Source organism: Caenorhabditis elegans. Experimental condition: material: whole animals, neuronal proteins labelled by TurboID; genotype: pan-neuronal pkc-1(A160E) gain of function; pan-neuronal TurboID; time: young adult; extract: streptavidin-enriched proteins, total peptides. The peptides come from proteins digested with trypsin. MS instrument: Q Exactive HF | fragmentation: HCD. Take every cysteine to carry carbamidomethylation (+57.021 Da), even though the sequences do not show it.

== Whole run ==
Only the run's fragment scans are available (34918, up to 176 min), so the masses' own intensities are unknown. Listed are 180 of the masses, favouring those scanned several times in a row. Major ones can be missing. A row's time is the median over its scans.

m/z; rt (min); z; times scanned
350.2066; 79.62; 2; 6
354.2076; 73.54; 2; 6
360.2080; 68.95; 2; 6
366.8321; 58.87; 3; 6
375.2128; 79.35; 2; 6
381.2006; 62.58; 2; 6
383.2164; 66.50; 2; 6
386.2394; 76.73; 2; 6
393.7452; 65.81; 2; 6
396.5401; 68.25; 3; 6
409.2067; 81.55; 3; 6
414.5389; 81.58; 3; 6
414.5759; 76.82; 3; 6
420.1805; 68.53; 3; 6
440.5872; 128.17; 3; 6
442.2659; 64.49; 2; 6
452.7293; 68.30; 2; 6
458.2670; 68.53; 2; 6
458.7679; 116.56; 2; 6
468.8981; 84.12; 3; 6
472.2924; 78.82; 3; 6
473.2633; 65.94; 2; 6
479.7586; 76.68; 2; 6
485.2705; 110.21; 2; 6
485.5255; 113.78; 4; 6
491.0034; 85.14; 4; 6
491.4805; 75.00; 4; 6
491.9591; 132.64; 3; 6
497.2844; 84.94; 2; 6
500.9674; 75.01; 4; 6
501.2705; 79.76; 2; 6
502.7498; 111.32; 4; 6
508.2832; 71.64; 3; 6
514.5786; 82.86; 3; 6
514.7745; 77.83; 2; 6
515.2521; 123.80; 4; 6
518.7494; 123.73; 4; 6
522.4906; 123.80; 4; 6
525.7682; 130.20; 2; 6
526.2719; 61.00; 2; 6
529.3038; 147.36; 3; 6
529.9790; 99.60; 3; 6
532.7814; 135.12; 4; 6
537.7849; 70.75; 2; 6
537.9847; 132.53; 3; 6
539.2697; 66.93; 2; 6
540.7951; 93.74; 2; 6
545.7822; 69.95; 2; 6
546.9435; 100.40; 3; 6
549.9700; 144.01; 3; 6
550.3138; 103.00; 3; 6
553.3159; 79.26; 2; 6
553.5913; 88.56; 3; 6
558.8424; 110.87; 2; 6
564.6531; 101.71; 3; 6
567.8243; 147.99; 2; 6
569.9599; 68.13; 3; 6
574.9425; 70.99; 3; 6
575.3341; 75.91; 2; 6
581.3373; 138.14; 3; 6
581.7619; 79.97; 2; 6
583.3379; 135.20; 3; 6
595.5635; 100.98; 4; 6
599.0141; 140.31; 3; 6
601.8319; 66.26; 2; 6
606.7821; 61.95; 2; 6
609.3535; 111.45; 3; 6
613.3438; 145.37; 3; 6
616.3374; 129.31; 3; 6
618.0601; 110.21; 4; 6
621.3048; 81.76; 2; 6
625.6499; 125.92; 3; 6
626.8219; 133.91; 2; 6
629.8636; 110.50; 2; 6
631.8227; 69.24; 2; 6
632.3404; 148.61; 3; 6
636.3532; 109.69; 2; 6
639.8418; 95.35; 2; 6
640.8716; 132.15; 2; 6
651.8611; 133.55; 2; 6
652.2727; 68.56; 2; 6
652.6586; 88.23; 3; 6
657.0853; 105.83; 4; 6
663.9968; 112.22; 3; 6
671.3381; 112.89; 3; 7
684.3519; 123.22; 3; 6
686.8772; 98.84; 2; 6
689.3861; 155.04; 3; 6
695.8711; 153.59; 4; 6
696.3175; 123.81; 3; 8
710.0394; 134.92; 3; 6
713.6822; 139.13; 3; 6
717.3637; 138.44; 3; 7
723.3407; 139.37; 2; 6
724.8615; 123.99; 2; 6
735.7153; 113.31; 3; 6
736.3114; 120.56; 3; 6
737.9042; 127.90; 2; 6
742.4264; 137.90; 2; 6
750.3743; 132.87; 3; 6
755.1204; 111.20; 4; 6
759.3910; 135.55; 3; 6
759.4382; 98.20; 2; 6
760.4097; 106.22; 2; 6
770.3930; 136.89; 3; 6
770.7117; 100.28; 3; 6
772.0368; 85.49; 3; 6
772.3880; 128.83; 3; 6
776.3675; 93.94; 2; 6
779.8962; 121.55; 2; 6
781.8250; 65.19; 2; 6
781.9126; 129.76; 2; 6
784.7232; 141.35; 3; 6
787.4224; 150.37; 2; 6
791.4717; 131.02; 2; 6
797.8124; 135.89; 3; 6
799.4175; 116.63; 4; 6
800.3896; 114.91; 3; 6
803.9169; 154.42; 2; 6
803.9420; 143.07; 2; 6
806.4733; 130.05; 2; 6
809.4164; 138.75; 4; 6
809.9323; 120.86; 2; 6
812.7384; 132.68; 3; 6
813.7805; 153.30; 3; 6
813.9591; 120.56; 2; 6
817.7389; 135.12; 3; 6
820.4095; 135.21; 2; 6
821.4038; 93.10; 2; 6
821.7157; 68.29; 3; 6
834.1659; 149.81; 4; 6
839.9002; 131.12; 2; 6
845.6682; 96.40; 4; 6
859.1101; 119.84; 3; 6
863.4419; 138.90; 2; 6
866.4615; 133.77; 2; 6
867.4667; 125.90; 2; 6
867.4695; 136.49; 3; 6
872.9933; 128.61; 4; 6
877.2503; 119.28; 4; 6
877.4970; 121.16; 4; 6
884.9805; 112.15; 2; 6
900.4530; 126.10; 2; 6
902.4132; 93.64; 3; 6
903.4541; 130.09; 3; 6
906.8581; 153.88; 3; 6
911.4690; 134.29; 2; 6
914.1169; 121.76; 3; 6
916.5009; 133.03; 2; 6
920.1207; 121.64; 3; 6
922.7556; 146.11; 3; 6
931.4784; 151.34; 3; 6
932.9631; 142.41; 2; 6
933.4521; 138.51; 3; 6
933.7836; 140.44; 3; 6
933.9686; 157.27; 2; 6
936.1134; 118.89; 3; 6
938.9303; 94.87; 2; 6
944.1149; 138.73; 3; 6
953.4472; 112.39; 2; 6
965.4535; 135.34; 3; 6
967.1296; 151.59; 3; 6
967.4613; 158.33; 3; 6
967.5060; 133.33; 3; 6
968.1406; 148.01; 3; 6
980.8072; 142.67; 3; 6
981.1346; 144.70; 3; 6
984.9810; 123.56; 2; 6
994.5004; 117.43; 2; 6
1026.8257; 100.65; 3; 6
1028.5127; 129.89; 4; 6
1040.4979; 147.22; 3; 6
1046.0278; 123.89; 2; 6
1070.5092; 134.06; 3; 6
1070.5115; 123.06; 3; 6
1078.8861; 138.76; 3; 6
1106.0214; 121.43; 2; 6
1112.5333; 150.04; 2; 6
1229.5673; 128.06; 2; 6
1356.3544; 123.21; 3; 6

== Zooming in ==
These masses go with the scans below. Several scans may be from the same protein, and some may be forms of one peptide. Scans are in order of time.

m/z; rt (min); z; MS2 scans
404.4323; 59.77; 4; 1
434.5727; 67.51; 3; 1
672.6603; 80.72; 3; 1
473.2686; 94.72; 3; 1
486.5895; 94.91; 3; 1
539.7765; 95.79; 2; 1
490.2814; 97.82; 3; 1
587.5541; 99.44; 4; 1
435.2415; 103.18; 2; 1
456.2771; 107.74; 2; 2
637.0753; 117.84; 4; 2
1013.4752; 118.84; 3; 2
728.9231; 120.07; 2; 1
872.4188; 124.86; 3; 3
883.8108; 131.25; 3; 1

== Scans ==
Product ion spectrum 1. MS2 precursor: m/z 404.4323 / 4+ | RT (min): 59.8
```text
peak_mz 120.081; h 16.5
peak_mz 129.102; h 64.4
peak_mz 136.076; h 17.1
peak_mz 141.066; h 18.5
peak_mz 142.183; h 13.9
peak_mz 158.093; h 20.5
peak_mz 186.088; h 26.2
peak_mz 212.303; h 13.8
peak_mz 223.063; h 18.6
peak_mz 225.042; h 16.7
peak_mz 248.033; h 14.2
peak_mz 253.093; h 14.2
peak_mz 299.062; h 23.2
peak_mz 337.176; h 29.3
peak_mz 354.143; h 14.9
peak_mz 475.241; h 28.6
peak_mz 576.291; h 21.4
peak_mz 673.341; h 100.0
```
Rank 1: SMHDTANANPTHYR 60%
Peaks accounted for:
- 136.08: imm. Y
- 158.09: y(1)-NH3
- 186.09: int AN
- 253.09: int HD
- 337.18: y(5) 2+
- 354.14: int HDT
- 475.24: y(3)
- 576.29: y(4)
- 673.34: y(5)

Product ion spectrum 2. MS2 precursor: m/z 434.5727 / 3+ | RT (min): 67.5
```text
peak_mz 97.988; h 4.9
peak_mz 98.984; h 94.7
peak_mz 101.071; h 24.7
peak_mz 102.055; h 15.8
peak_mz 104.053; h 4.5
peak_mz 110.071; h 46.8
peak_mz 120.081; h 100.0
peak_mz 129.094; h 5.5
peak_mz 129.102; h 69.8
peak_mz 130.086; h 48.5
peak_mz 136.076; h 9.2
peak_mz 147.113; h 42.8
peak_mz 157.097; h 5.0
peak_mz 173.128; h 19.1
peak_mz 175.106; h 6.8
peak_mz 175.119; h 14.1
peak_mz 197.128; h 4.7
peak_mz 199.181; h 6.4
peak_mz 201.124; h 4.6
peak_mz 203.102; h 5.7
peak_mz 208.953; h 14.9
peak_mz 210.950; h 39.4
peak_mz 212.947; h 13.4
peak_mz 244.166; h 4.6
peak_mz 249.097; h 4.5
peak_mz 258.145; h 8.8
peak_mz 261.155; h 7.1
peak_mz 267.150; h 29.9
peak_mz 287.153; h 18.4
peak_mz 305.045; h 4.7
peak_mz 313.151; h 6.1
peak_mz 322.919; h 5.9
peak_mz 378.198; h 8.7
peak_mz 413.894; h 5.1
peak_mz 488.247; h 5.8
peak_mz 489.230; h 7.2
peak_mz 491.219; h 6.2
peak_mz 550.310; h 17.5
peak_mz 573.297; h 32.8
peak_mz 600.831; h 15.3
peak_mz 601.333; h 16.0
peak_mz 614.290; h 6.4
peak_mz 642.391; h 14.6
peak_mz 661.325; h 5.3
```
Rank 1: TTERLPSQLEK 99%
Peaks accounted for:
- 101.07: imm. Q
- 102.06: imm. E
- 129.10: y(1)-H2O
- 130.09: y(1)-NH3
- 147.11: y(1)
- 175.11: a(2)
- 203.10: b(2)
- 258.15: y(2)-H2O
- 313.15: int PSQ
- 488.25: b(4)
- 550.31: y(9) 2+
- 600.83: y(10) 2+
- 601.33: b(5)

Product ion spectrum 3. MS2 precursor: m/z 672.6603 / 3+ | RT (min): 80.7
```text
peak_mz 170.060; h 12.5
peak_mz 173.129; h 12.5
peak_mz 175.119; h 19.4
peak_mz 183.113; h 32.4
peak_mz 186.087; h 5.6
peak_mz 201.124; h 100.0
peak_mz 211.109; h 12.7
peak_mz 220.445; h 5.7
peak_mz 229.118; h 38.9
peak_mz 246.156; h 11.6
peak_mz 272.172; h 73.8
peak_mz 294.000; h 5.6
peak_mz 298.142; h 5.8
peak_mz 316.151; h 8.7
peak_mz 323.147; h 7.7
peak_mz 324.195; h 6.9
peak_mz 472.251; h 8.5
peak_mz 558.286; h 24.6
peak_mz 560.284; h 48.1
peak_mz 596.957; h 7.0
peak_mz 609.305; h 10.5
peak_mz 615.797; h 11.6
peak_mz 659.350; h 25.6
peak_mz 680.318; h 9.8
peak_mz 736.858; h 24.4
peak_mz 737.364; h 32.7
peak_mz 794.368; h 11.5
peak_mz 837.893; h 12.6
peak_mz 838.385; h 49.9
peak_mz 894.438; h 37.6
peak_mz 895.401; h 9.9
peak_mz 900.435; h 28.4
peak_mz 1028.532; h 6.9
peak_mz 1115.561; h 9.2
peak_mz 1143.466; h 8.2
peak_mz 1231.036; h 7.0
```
Rank 1: EVLSDLEDSKYQHAEPR 99%
Peaks accounted for:
- 175.12: y(1)
- 201.12: a(2)
- 211.11: b(2)-H2O
- 229.12: b(2)
- 272.17: y(2)
- 298.14: int AEP
- 316.15: int LSD
- 324.20: b(3)-H2O
- 472.25: y(4)
- 558.29: y(9) 2+
- 609.31: y(5)
- 615.80: y(10) 2+
- 680.32: y(11) 2+
- 736.86: y(12) 2+
- 737.36: y(6)
- 794.37: y(13) 2+
- 837.89: y(14) 2+
- 894.44: y(15) 2+
- 900.44: y(7)
- 1028.53: y(8)
- 1115.56: y(9)

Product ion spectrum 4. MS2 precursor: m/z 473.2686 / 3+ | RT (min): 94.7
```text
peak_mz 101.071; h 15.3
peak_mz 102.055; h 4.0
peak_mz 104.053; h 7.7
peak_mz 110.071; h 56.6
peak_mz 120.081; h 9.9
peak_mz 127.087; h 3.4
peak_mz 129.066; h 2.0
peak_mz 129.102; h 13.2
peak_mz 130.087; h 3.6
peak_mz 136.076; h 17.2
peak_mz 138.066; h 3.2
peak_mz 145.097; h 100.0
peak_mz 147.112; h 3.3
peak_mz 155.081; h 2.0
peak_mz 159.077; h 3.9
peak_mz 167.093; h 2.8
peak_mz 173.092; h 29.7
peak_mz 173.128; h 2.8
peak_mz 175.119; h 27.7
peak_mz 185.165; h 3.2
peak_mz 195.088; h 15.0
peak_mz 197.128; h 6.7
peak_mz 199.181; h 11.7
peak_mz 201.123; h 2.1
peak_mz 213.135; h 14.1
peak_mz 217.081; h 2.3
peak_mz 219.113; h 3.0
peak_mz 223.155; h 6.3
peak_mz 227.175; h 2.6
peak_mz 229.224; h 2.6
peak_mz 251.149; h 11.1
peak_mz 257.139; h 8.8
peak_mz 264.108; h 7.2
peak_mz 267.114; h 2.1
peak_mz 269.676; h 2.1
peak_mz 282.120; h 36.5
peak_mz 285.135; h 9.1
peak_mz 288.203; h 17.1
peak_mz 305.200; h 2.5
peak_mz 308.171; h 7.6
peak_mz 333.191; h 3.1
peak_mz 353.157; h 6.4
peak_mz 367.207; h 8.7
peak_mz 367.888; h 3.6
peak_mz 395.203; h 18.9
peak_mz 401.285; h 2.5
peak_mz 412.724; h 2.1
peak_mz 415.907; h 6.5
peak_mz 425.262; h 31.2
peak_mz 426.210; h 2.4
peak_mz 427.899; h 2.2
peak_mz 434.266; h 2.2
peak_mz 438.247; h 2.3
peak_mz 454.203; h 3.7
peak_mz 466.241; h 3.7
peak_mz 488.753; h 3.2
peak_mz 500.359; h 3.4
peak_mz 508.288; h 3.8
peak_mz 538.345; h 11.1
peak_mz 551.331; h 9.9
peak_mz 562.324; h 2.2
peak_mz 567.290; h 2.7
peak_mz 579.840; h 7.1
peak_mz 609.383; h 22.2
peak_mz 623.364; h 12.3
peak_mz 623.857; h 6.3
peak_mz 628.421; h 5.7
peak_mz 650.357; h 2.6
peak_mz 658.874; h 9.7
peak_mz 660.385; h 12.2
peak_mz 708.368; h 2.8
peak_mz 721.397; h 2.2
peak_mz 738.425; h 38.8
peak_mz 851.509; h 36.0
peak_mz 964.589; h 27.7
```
Rank 1: TASGHLIEALHLR 99%
Peaks accounted for:
- 102.06: imm. E
- 110.07: imm. H
- 145.10: a(2)
- 155.08: b(2)-H2O
- 159.08: int AS
- 167.09: int GH-CO
- 173.09: b(2)
- 175.12: y(1)
- 195.09: int GH
- 199.18: int LI-CO
- 213.14: y(3) 2+
- 223.16: int HL-CO
- 227.18: int LI
- 251.15: int HL
- 264.11: int SGH-H2O
- 269.68: y(4) 2+
- 282.12: int SGH
- 288.20: y(2)
- 305.20: y(5) 2+
- 308.17: int GHL
- 353.16: int ASGH
- 395.20: int SGHL
- 415.91: y(11) 3+
- 425.26: y(3)
- 426.21: a(5)
- 454.20: b(5)
- 538.35: y(4)
- 551.33: y(9) 2+
- 567.29: b(6)
- 579.84: y(10) 2+
- 609.38: y(5)
- 623.36: y(11) 2+
- 650.36: y(12)-NH3 2+
- 658.87: y(12) 2+
- 721.40: y(6)-NH3
- 738.43: y(6)
- 851.51: y(7)
- 964.59: y(8)

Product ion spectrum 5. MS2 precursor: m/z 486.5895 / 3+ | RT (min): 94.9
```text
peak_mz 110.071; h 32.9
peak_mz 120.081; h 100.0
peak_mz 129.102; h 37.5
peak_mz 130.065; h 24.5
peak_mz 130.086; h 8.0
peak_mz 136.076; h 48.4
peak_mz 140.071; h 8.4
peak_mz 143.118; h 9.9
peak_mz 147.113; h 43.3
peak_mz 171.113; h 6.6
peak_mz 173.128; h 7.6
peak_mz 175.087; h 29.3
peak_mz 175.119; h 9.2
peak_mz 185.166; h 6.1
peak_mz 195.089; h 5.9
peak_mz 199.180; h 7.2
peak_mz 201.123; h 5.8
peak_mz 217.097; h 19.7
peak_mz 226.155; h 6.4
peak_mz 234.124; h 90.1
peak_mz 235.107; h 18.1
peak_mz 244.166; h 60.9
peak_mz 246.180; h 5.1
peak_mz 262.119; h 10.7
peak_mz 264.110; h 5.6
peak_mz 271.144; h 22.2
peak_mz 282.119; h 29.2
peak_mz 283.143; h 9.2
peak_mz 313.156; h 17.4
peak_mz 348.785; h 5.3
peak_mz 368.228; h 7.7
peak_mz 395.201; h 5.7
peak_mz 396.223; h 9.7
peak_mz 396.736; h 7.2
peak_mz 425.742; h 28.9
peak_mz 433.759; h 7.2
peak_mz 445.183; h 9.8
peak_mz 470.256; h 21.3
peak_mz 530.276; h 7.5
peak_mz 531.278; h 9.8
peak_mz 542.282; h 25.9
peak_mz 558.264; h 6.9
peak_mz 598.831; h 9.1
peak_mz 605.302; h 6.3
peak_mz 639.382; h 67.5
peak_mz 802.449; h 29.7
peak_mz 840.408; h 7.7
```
Rank 1: NFLSGHYPANLPK 99%
Peaks accounted for:
- 110.07: imm. H
- 120.08: imm. F
- 129.10: y(1)-H2O
- 130.09: y(1)-NH3
- 136.08: imm. Y
- 147.11: y(1)
- 173.13: int LS-CO
- 195.09: int GH
- 201.12: int LS
- 226.16: y(2)-H2O
- 234.12: a(2)
- 244.17: y(2)
- 262.12: b(2)
- 264.11: int SGH-H2O
- 282.12: int SGH
- 283.14: int PAN
- 395.20: int LSGH
- 396.22: int PANL
- 445.18: int SGHY
- 470.26: y(8) 2+
- 542.28: y(10) 2+
- 598.83: y(11) 2+
- 639.38: y(6)
- 802.45: y(7)

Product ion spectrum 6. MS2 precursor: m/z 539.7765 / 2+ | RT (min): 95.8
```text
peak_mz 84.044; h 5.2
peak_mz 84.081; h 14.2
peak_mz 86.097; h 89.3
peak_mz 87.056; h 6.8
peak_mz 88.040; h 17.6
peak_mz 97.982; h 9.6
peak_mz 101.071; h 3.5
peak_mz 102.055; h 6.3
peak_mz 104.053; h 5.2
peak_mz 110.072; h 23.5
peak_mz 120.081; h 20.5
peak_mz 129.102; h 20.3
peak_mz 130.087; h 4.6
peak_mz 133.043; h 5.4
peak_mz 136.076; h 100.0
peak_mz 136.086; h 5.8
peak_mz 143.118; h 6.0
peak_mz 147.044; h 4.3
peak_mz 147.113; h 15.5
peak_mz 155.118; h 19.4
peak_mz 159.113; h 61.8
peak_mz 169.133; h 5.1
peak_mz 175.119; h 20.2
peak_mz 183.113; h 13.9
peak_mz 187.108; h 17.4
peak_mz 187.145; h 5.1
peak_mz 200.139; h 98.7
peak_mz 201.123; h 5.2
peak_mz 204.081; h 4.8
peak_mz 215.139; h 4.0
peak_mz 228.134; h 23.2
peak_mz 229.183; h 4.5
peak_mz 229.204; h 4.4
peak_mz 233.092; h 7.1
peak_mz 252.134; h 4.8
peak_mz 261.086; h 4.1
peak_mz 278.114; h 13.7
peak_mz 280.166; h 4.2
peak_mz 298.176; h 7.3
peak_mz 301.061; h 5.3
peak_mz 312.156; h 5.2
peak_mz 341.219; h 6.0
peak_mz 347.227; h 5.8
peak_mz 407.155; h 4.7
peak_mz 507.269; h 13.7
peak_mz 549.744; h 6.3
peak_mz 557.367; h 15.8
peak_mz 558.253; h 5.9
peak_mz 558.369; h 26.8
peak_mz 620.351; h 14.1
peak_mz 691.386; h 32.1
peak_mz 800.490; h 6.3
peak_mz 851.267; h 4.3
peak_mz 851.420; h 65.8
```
Rank 1: NICALNAFR 99%
Peaks accounted for:
- 86.10: imm. L/I
- 87.06: a(1)
- 120.08: imm. F
- 133.04: imm. C(cam)
- 175.12: y(1)
- 200.14: a(2)
- 228.13: b(2)
- 507.27: y(4)
- 620.35: y(5)
- 691.39: y(6)
- 851.42: y(7)

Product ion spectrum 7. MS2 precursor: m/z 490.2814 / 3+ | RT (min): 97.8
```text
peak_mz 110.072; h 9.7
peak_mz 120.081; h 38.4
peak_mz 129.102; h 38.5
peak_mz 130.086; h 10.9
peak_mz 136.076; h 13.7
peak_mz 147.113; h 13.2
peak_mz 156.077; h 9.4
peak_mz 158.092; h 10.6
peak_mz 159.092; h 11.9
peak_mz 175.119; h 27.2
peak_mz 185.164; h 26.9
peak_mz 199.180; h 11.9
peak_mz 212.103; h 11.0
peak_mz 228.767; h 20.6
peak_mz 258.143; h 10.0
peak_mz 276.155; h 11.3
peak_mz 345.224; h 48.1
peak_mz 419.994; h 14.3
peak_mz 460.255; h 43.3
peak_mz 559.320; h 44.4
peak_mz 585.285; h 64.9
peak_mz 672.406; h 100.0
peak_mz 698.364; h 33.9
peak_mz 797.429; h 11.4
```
Rank 1: KNMPNIVLVDAVR 99%
Peaks accounted for:
- 158.09: y(1)-NH3
- 175.12: y(1)
- 212.10: int PN
- 345.22: y(3)
- 460.26: y(4)
- 559.32: y(5)
- 585.29: b(5)
- 672.41: y(6)
- 698.36: b(6)
- 797.43: b(7)

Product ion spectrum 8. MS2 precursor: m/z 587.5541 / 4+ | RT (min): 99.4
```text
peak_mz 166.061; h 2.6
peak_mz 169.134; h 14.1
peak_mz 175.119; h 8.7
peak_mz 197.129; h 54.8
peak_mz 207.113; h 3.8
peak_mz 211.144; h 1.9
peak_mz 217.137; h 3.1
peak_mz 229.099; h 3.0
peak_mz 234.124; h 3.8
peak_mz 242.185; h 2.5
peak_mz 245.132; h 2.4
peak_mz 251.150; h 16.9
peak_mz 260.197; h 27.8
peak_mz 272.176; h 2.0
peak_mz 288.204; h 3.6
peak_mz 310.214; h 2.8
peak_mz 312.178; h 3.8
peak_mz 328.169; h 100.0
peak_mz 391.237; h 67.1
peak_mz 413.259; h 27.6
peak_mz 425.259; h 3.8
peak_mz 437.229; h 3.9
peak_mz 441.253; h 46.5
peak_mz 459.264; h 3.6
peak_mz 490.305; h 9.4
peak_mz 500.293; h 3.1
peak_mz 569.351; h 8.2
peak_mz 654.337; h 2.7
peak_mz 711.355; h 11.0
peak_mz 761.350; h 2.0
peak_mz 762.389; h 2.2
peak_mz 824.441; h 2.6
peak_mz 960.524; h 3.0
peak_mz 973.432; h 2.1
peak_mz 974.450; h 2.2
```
Rank 1: IHWLGPNYKEEGVLGNDIHR 90%
Peaks accounted for:
- 175.12: y(1)
- 251.15: b(2)
- 312.18: y(2)
- 425.26: y(3)
- 437.23: b(3)
- 654.34: y(5)
- 711.36: y(6)
- 762.39: b(13) 2+
- 824.44: y(7)

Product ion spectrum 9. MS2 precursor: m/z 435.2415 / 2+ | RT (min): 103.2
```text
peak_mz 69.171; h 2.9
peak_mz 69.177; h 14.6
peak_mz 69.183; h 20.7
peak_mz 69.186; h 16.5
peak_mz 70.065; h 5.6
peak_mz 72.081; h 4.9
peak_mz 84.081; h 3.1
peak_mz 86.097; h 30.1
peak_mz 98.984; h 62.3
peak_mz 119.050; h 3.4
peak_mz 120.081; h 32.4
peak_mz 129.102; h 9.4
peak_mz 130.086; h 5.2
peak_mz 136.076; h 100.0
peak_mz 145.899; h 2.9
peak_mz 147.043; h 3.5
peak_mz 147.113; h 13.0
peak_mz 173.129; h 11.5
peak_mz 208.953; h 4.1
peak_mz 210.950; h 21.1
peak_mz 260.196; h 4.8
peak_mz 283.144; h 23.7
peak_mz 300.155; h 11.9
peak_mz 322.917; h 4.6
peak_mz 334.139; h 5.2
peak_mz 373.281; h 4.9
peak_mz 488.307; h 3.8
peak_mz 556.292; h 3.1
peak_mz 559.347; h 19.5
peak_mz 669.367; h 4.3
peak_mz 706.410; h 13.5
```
Rank 1: YFADLLK 99%
Peaks accounted for:
- 84.08: imm. K-NH3
- 86.10: imm. L/I
- 120.08: imm. F
- 129.10: y(1)-H2O
- 130.09: y(1)-NH3
- 136.08: imm. Y
- 147.11: y(1)
- 260.20: y(2)
- 283.14: a(2)
- 300.16: int ADL
- 334.14: int FAD
- 373.28: y(3)
- 488.31: y(4)
- 559.35: y(5)
- 706.41: y(6)

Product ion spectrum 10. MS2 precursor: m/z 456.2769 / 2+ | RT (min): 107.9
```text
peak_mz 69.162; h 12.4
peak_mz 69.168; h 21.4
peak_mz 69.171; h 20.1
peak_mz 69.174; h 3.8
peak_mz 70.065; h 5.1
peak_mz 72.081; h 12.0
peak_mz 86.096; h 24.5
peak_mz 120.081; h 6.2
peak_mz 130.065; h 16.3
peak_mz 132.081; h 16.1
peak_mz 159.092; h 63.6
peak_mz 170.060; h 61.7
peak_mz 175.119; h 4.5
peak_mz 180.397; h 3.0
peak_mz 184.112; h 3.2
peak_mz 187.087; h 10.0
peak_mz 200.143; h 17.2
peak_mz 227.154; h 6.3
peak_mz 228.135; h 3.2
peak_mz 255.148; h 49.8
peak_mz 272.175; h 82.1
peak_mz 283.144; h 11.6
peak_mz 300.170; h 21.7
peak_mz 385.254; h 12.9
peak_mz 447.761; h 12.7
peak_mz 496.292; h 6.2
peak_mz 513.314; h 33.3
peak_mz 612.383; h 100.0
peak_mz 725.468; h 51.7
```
Rank 1: WLVQIPR 99%
Peaks accounted for:
- 70.07: imm. P
- 72.08: imm. V
- 86.10: imm. L/I
- 159.09: imm. W
- 175.12: y(1)
- 228.14: int VQ
- 255.15: y(2)-NH3
- 272.18: y(2)
- 300.17: b(2)
- 385.25: y(3)
- 447.76: p-NH3 2+
- 496.29: y(4)-NH3
- 513.31: y(4)
- 612.38: y(5)
- 725.47: y(6)

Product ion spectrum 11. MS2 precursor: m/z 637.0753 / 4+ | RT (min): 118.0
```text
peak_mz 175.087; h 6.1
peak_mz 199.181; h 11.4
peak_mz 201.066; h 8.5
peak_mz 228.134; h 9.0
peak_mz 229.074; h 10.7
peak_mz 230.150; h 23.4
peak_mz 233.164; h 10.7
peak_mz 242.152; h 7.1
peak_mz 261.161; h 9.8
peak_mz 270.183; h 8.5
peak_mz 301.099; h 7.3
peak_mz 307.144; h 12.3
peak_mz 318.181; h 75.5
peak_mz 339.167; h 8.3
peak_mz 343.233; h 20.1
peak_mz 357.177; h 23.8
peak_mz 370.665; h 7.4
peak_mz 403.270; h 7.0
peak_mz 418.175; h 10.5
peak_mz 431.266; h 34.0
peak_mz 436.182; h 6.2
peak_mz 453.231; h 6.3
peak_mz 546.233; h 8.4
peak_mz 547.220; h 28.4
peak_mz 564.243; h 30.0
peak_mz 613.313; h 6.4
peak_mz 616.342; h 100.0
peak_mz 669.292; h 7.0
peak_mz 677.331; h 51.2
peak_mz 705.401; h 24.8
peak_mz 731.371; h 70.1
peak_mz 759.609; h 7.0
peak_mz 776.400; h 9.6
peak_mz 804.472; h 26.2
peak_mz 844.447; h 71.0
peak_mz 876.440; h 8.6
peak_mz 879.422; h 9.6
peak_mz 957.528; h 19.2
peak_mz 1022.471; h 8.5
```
Rank 1: TKLPYEQLDHIICGTVIQECK 90%
Peaks accounted for:
- 230.15: b(2)
- 307.14: y(2)
- 339.17: y(5) 2+
- 343.23: b(3)
- 357.18: int QLD
- 418.18: y(3)-H2O
- 436.18: y(3)
- 546.23: y(4)-H2O
- 547.22: y(4)-NH3
- 564.24: y(4)
- 613.31: b(10) 2+
- 677.33: y(5)
- 776.40: y(6)
- 876.44: b(15)-H2O 2+

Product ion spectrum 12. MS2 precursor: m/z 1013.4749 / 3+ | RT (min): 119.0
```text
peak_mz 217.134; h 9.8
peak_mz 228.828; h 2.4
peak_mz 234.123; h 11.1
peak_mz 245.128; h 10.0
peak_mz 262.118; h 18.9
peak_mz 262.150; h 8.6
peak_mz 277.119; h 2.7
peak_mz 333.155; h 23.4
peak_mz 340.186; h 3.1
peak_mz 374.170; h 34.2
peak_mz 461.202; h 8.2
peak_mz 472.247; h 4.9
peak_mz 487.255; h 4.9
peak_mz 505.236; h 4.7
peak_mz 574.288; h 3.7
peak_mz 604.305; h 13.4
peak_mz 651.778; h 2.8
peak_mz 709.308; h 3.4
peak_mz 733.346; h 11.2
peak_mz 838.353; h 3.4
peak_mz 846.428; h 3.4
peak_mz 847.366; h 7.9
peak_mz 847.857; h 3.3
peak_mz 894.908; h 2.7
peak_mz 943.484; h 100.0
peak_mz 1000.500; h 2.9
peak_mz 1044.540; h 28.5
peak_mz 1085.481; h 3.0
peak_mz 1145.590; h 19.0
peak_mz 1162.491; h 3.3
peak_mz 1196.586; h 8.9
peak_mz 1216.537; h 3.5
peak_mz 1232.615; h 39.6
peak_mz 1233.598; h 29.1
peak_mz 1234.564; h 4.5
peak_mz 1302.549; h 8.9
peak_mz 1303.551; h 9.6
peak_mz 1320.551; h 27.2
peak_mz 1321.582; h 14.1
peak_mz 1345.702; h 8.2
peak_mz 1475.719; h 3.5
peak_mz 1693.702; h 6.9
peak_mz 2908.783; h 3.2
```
Rank 1: NFAFGNADHSTASPFEISTTPIEVNESR 99%
Peaks accounted for:
- 234.12: a(2)
- 245.13: y(2)-NH3
- 262.12: b(2)
- 262.15: y(2)
- 277.12: int FE
- 333.16: b(3)
- 340.19: int PIE
- 374.17: y(3)-NH3
- 461.20: int SPFE
- 472.25: y(8) 2+
- 487.26: int PFEI
- 505.24: y(4)
- 574.29: int PFEIS
- 604.31: y(5)
- 651.78: b(13)-H2O 2+
- 709.31: b(14) 2+
- 733.35: y(6)
- 838.35: b(16)-H2O 2+
- 846.43: y(7)
- 847.37: b(16) 2+
- 894.91: b(17)-H2O 2+
- 943.48: y(8)
- 1044.54: y(9)
- 1145.59: y(10)
- 1162.49: b(11)
- 1232.62: y(11)
- 1302.55: b(13)-H2O
- 1303.55: b(13)-NH3
- 1320.55: b(13)
- 1345.70: y(12)
- 1693.70: b(16)

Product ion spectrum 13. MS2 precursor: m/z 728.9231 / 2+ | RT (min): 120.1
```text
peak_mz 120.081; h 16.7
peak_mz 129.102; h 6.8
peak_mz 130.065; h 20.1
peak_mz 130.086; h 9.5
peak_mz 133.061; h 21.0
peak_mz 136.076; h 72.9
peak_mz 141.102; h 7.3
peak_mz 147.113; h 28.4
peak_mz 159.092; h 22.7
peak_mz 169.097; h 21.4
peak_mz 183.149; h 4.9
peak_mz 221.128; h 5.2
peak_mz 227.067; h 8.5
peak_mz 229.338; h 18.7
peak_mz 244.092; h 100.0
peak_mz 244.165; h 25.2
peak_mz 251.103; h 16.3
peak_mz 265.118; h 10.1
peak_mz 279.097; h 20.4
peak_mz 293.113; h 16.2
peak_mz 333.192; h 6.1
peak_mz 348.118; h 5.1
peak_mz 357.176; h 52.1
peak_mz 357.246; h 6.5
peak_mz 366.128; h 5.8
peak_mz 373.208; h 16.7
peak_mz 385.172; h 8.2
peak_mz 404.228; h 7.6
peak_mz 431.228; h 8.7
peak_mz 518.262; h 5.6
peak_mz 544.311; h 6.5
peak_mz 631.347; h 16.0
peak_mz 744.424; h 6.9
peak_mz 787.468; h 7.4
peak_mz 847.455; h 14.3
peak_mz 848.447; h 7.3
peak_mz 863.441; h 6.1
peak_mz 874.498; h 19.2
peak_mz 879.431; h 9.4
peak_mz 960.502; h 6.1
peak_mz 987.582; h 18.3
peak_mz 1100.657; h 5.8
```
Rank 1: DQLLLSPAYVIPK 99%
Peaks accounted for:
- 129.10: y(1)-H2O
- 130.09: y(1)-NH3
- 136.08: imm. Y
- 141.10: int PA-CO
- 147.11: y(1)
- 169.10: int PA
- 227.07: b(2)-NH3
- 244.09: b(2)
- 244.17: y(2)
- 357.18: b(3)
- 357.25: y(3)
- 431.23: int PAYV
- 544.31: int PAYVI
- 787.47: y(7)
- 874.50: y(8)
- 987.58: y(9)
- 1100.66: y(10)

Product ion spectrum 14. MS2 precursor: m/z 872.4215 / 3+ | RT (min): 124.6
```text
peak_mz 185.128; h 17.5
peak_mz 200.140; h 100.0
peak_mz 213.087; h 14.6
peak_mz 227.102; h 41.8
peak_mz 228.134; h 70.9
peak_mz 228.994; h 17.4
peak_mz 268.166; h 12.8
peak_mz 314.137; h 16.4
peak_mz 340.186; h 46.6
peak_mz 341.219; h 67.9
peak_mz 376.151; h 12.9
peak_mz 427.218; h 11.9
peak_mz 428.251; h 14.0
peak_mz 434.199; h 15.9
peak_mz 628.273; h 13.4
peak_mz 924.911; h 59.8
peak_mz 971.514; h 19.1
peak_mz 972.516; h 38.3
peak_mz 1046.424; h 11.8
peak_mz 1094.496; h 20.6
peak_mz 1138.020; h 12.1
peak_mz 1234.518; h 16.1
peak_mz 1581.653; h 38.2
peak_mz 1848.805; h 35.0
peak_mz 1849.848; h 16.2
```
Rank 1: NLLSPELPAVAEFSTGETMGHSGDR 90%
Peaks accounted for:
- 200.14: a(2)
- 227.10: int PE
- 228.13: b(2)
- 268.17: int PAV
- 314.14: int SPE
- 340.19: int PEL
- 341.22: b(3)
- 427.22: int LSPE
- 428.25: b(4)
- 434.20: y(4)
- 628.27: y(6)
- 924.91: y(18) 2+
- 1046.42: y(10)
- 1094.50: y(21) 2+
- 1138.02: y(22) 2+
- 1234.52: y(12)
- 1581.65: y(15)
- 1848.81: y(18)

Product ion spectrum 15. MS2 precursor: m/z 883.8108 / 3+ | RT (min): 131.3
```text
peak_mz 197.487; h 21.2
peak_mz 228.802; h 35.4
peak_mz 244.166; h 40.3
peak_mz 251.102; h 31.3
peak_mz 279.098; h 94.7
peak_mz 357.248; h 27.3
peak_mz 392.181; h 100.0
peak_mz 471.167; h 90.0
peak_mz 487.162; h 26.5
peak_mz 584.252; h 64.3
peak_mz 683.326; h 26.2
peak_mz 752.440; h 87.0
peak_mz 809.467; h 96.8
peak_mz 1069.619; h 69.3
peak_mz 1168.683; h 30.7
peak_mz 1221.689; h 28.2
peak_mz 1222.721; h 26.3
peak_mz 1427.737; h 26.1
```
Rank 1: DYLYVAQDPKDQLLLSPAYVIPK 60%
Peaks accounted for:
- 244.17: y(2)
- 251.10: a(2)
- 279.10: b(2)
- 357.25: y(3)
- 392.18: b(3)

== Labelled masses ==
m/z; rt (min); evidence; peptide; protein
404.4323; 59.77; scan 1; SMHDTANANPTHYR (uncertain); pmt-1, if the peptide is right
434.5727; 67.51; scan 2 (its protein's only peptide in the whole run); TTERLPSQLEK; npp-18 (rests on one peptide)
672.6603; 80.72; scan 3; EVLSDLEDSKYQHAEPR; ampd-1
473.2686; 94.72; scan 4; TASGHLIEALHLR; ampd-1
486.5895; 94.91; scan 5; NFLSGHYPANLPK; ampd-1
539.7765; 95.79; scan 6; NICALNAFR; ampd-1
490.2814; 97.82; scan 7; KNMPNIVLVDAVR; hadb-1
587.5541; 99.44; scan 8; IHWLGPNYKEEGVLGNDIHR; ampd-1
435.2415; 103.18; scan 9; YFADLLK; ampd-1
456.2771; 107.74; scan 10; WLVQIPR; ampd-1
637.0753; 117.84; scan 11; TKLPYEQLDHIICGTVIQECK; hadb-1
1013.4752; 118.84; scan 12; NFAFGNADHSTASPFEISTTPIEVNESR; ampd-1
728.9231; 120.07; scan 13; DQLLLSPAYVIPK; hadb-1
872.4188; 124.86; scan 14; NLLSPELPAVAEFSTGETMGHSGDR; hadb-1
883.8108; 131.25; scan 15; DYLYVAQDPKDQLLLSPAYVIPK (uncertain); hadb-1, if the peptide is right

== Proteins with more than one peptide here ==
- Scans 3, 4, 5, 6, 8, 9, 10 and 12: 8 peptides of AMP deaminase (ampd-1, A0A2C9C377). These scans cover residues 211-238, 316-328, 345-357, 602-625, 655-661, 751-759 and 898-917 of its 948 residues.
- Scans 7, 11, 13 and 14: 4 peptides of Probable 3-ketoacyl-CoA thiolase (hadb-1, P34255). These scans cover residues 21-33, 63-83, 177-201 and 323-335 of its 448 residues. Scan 15 may belong here too.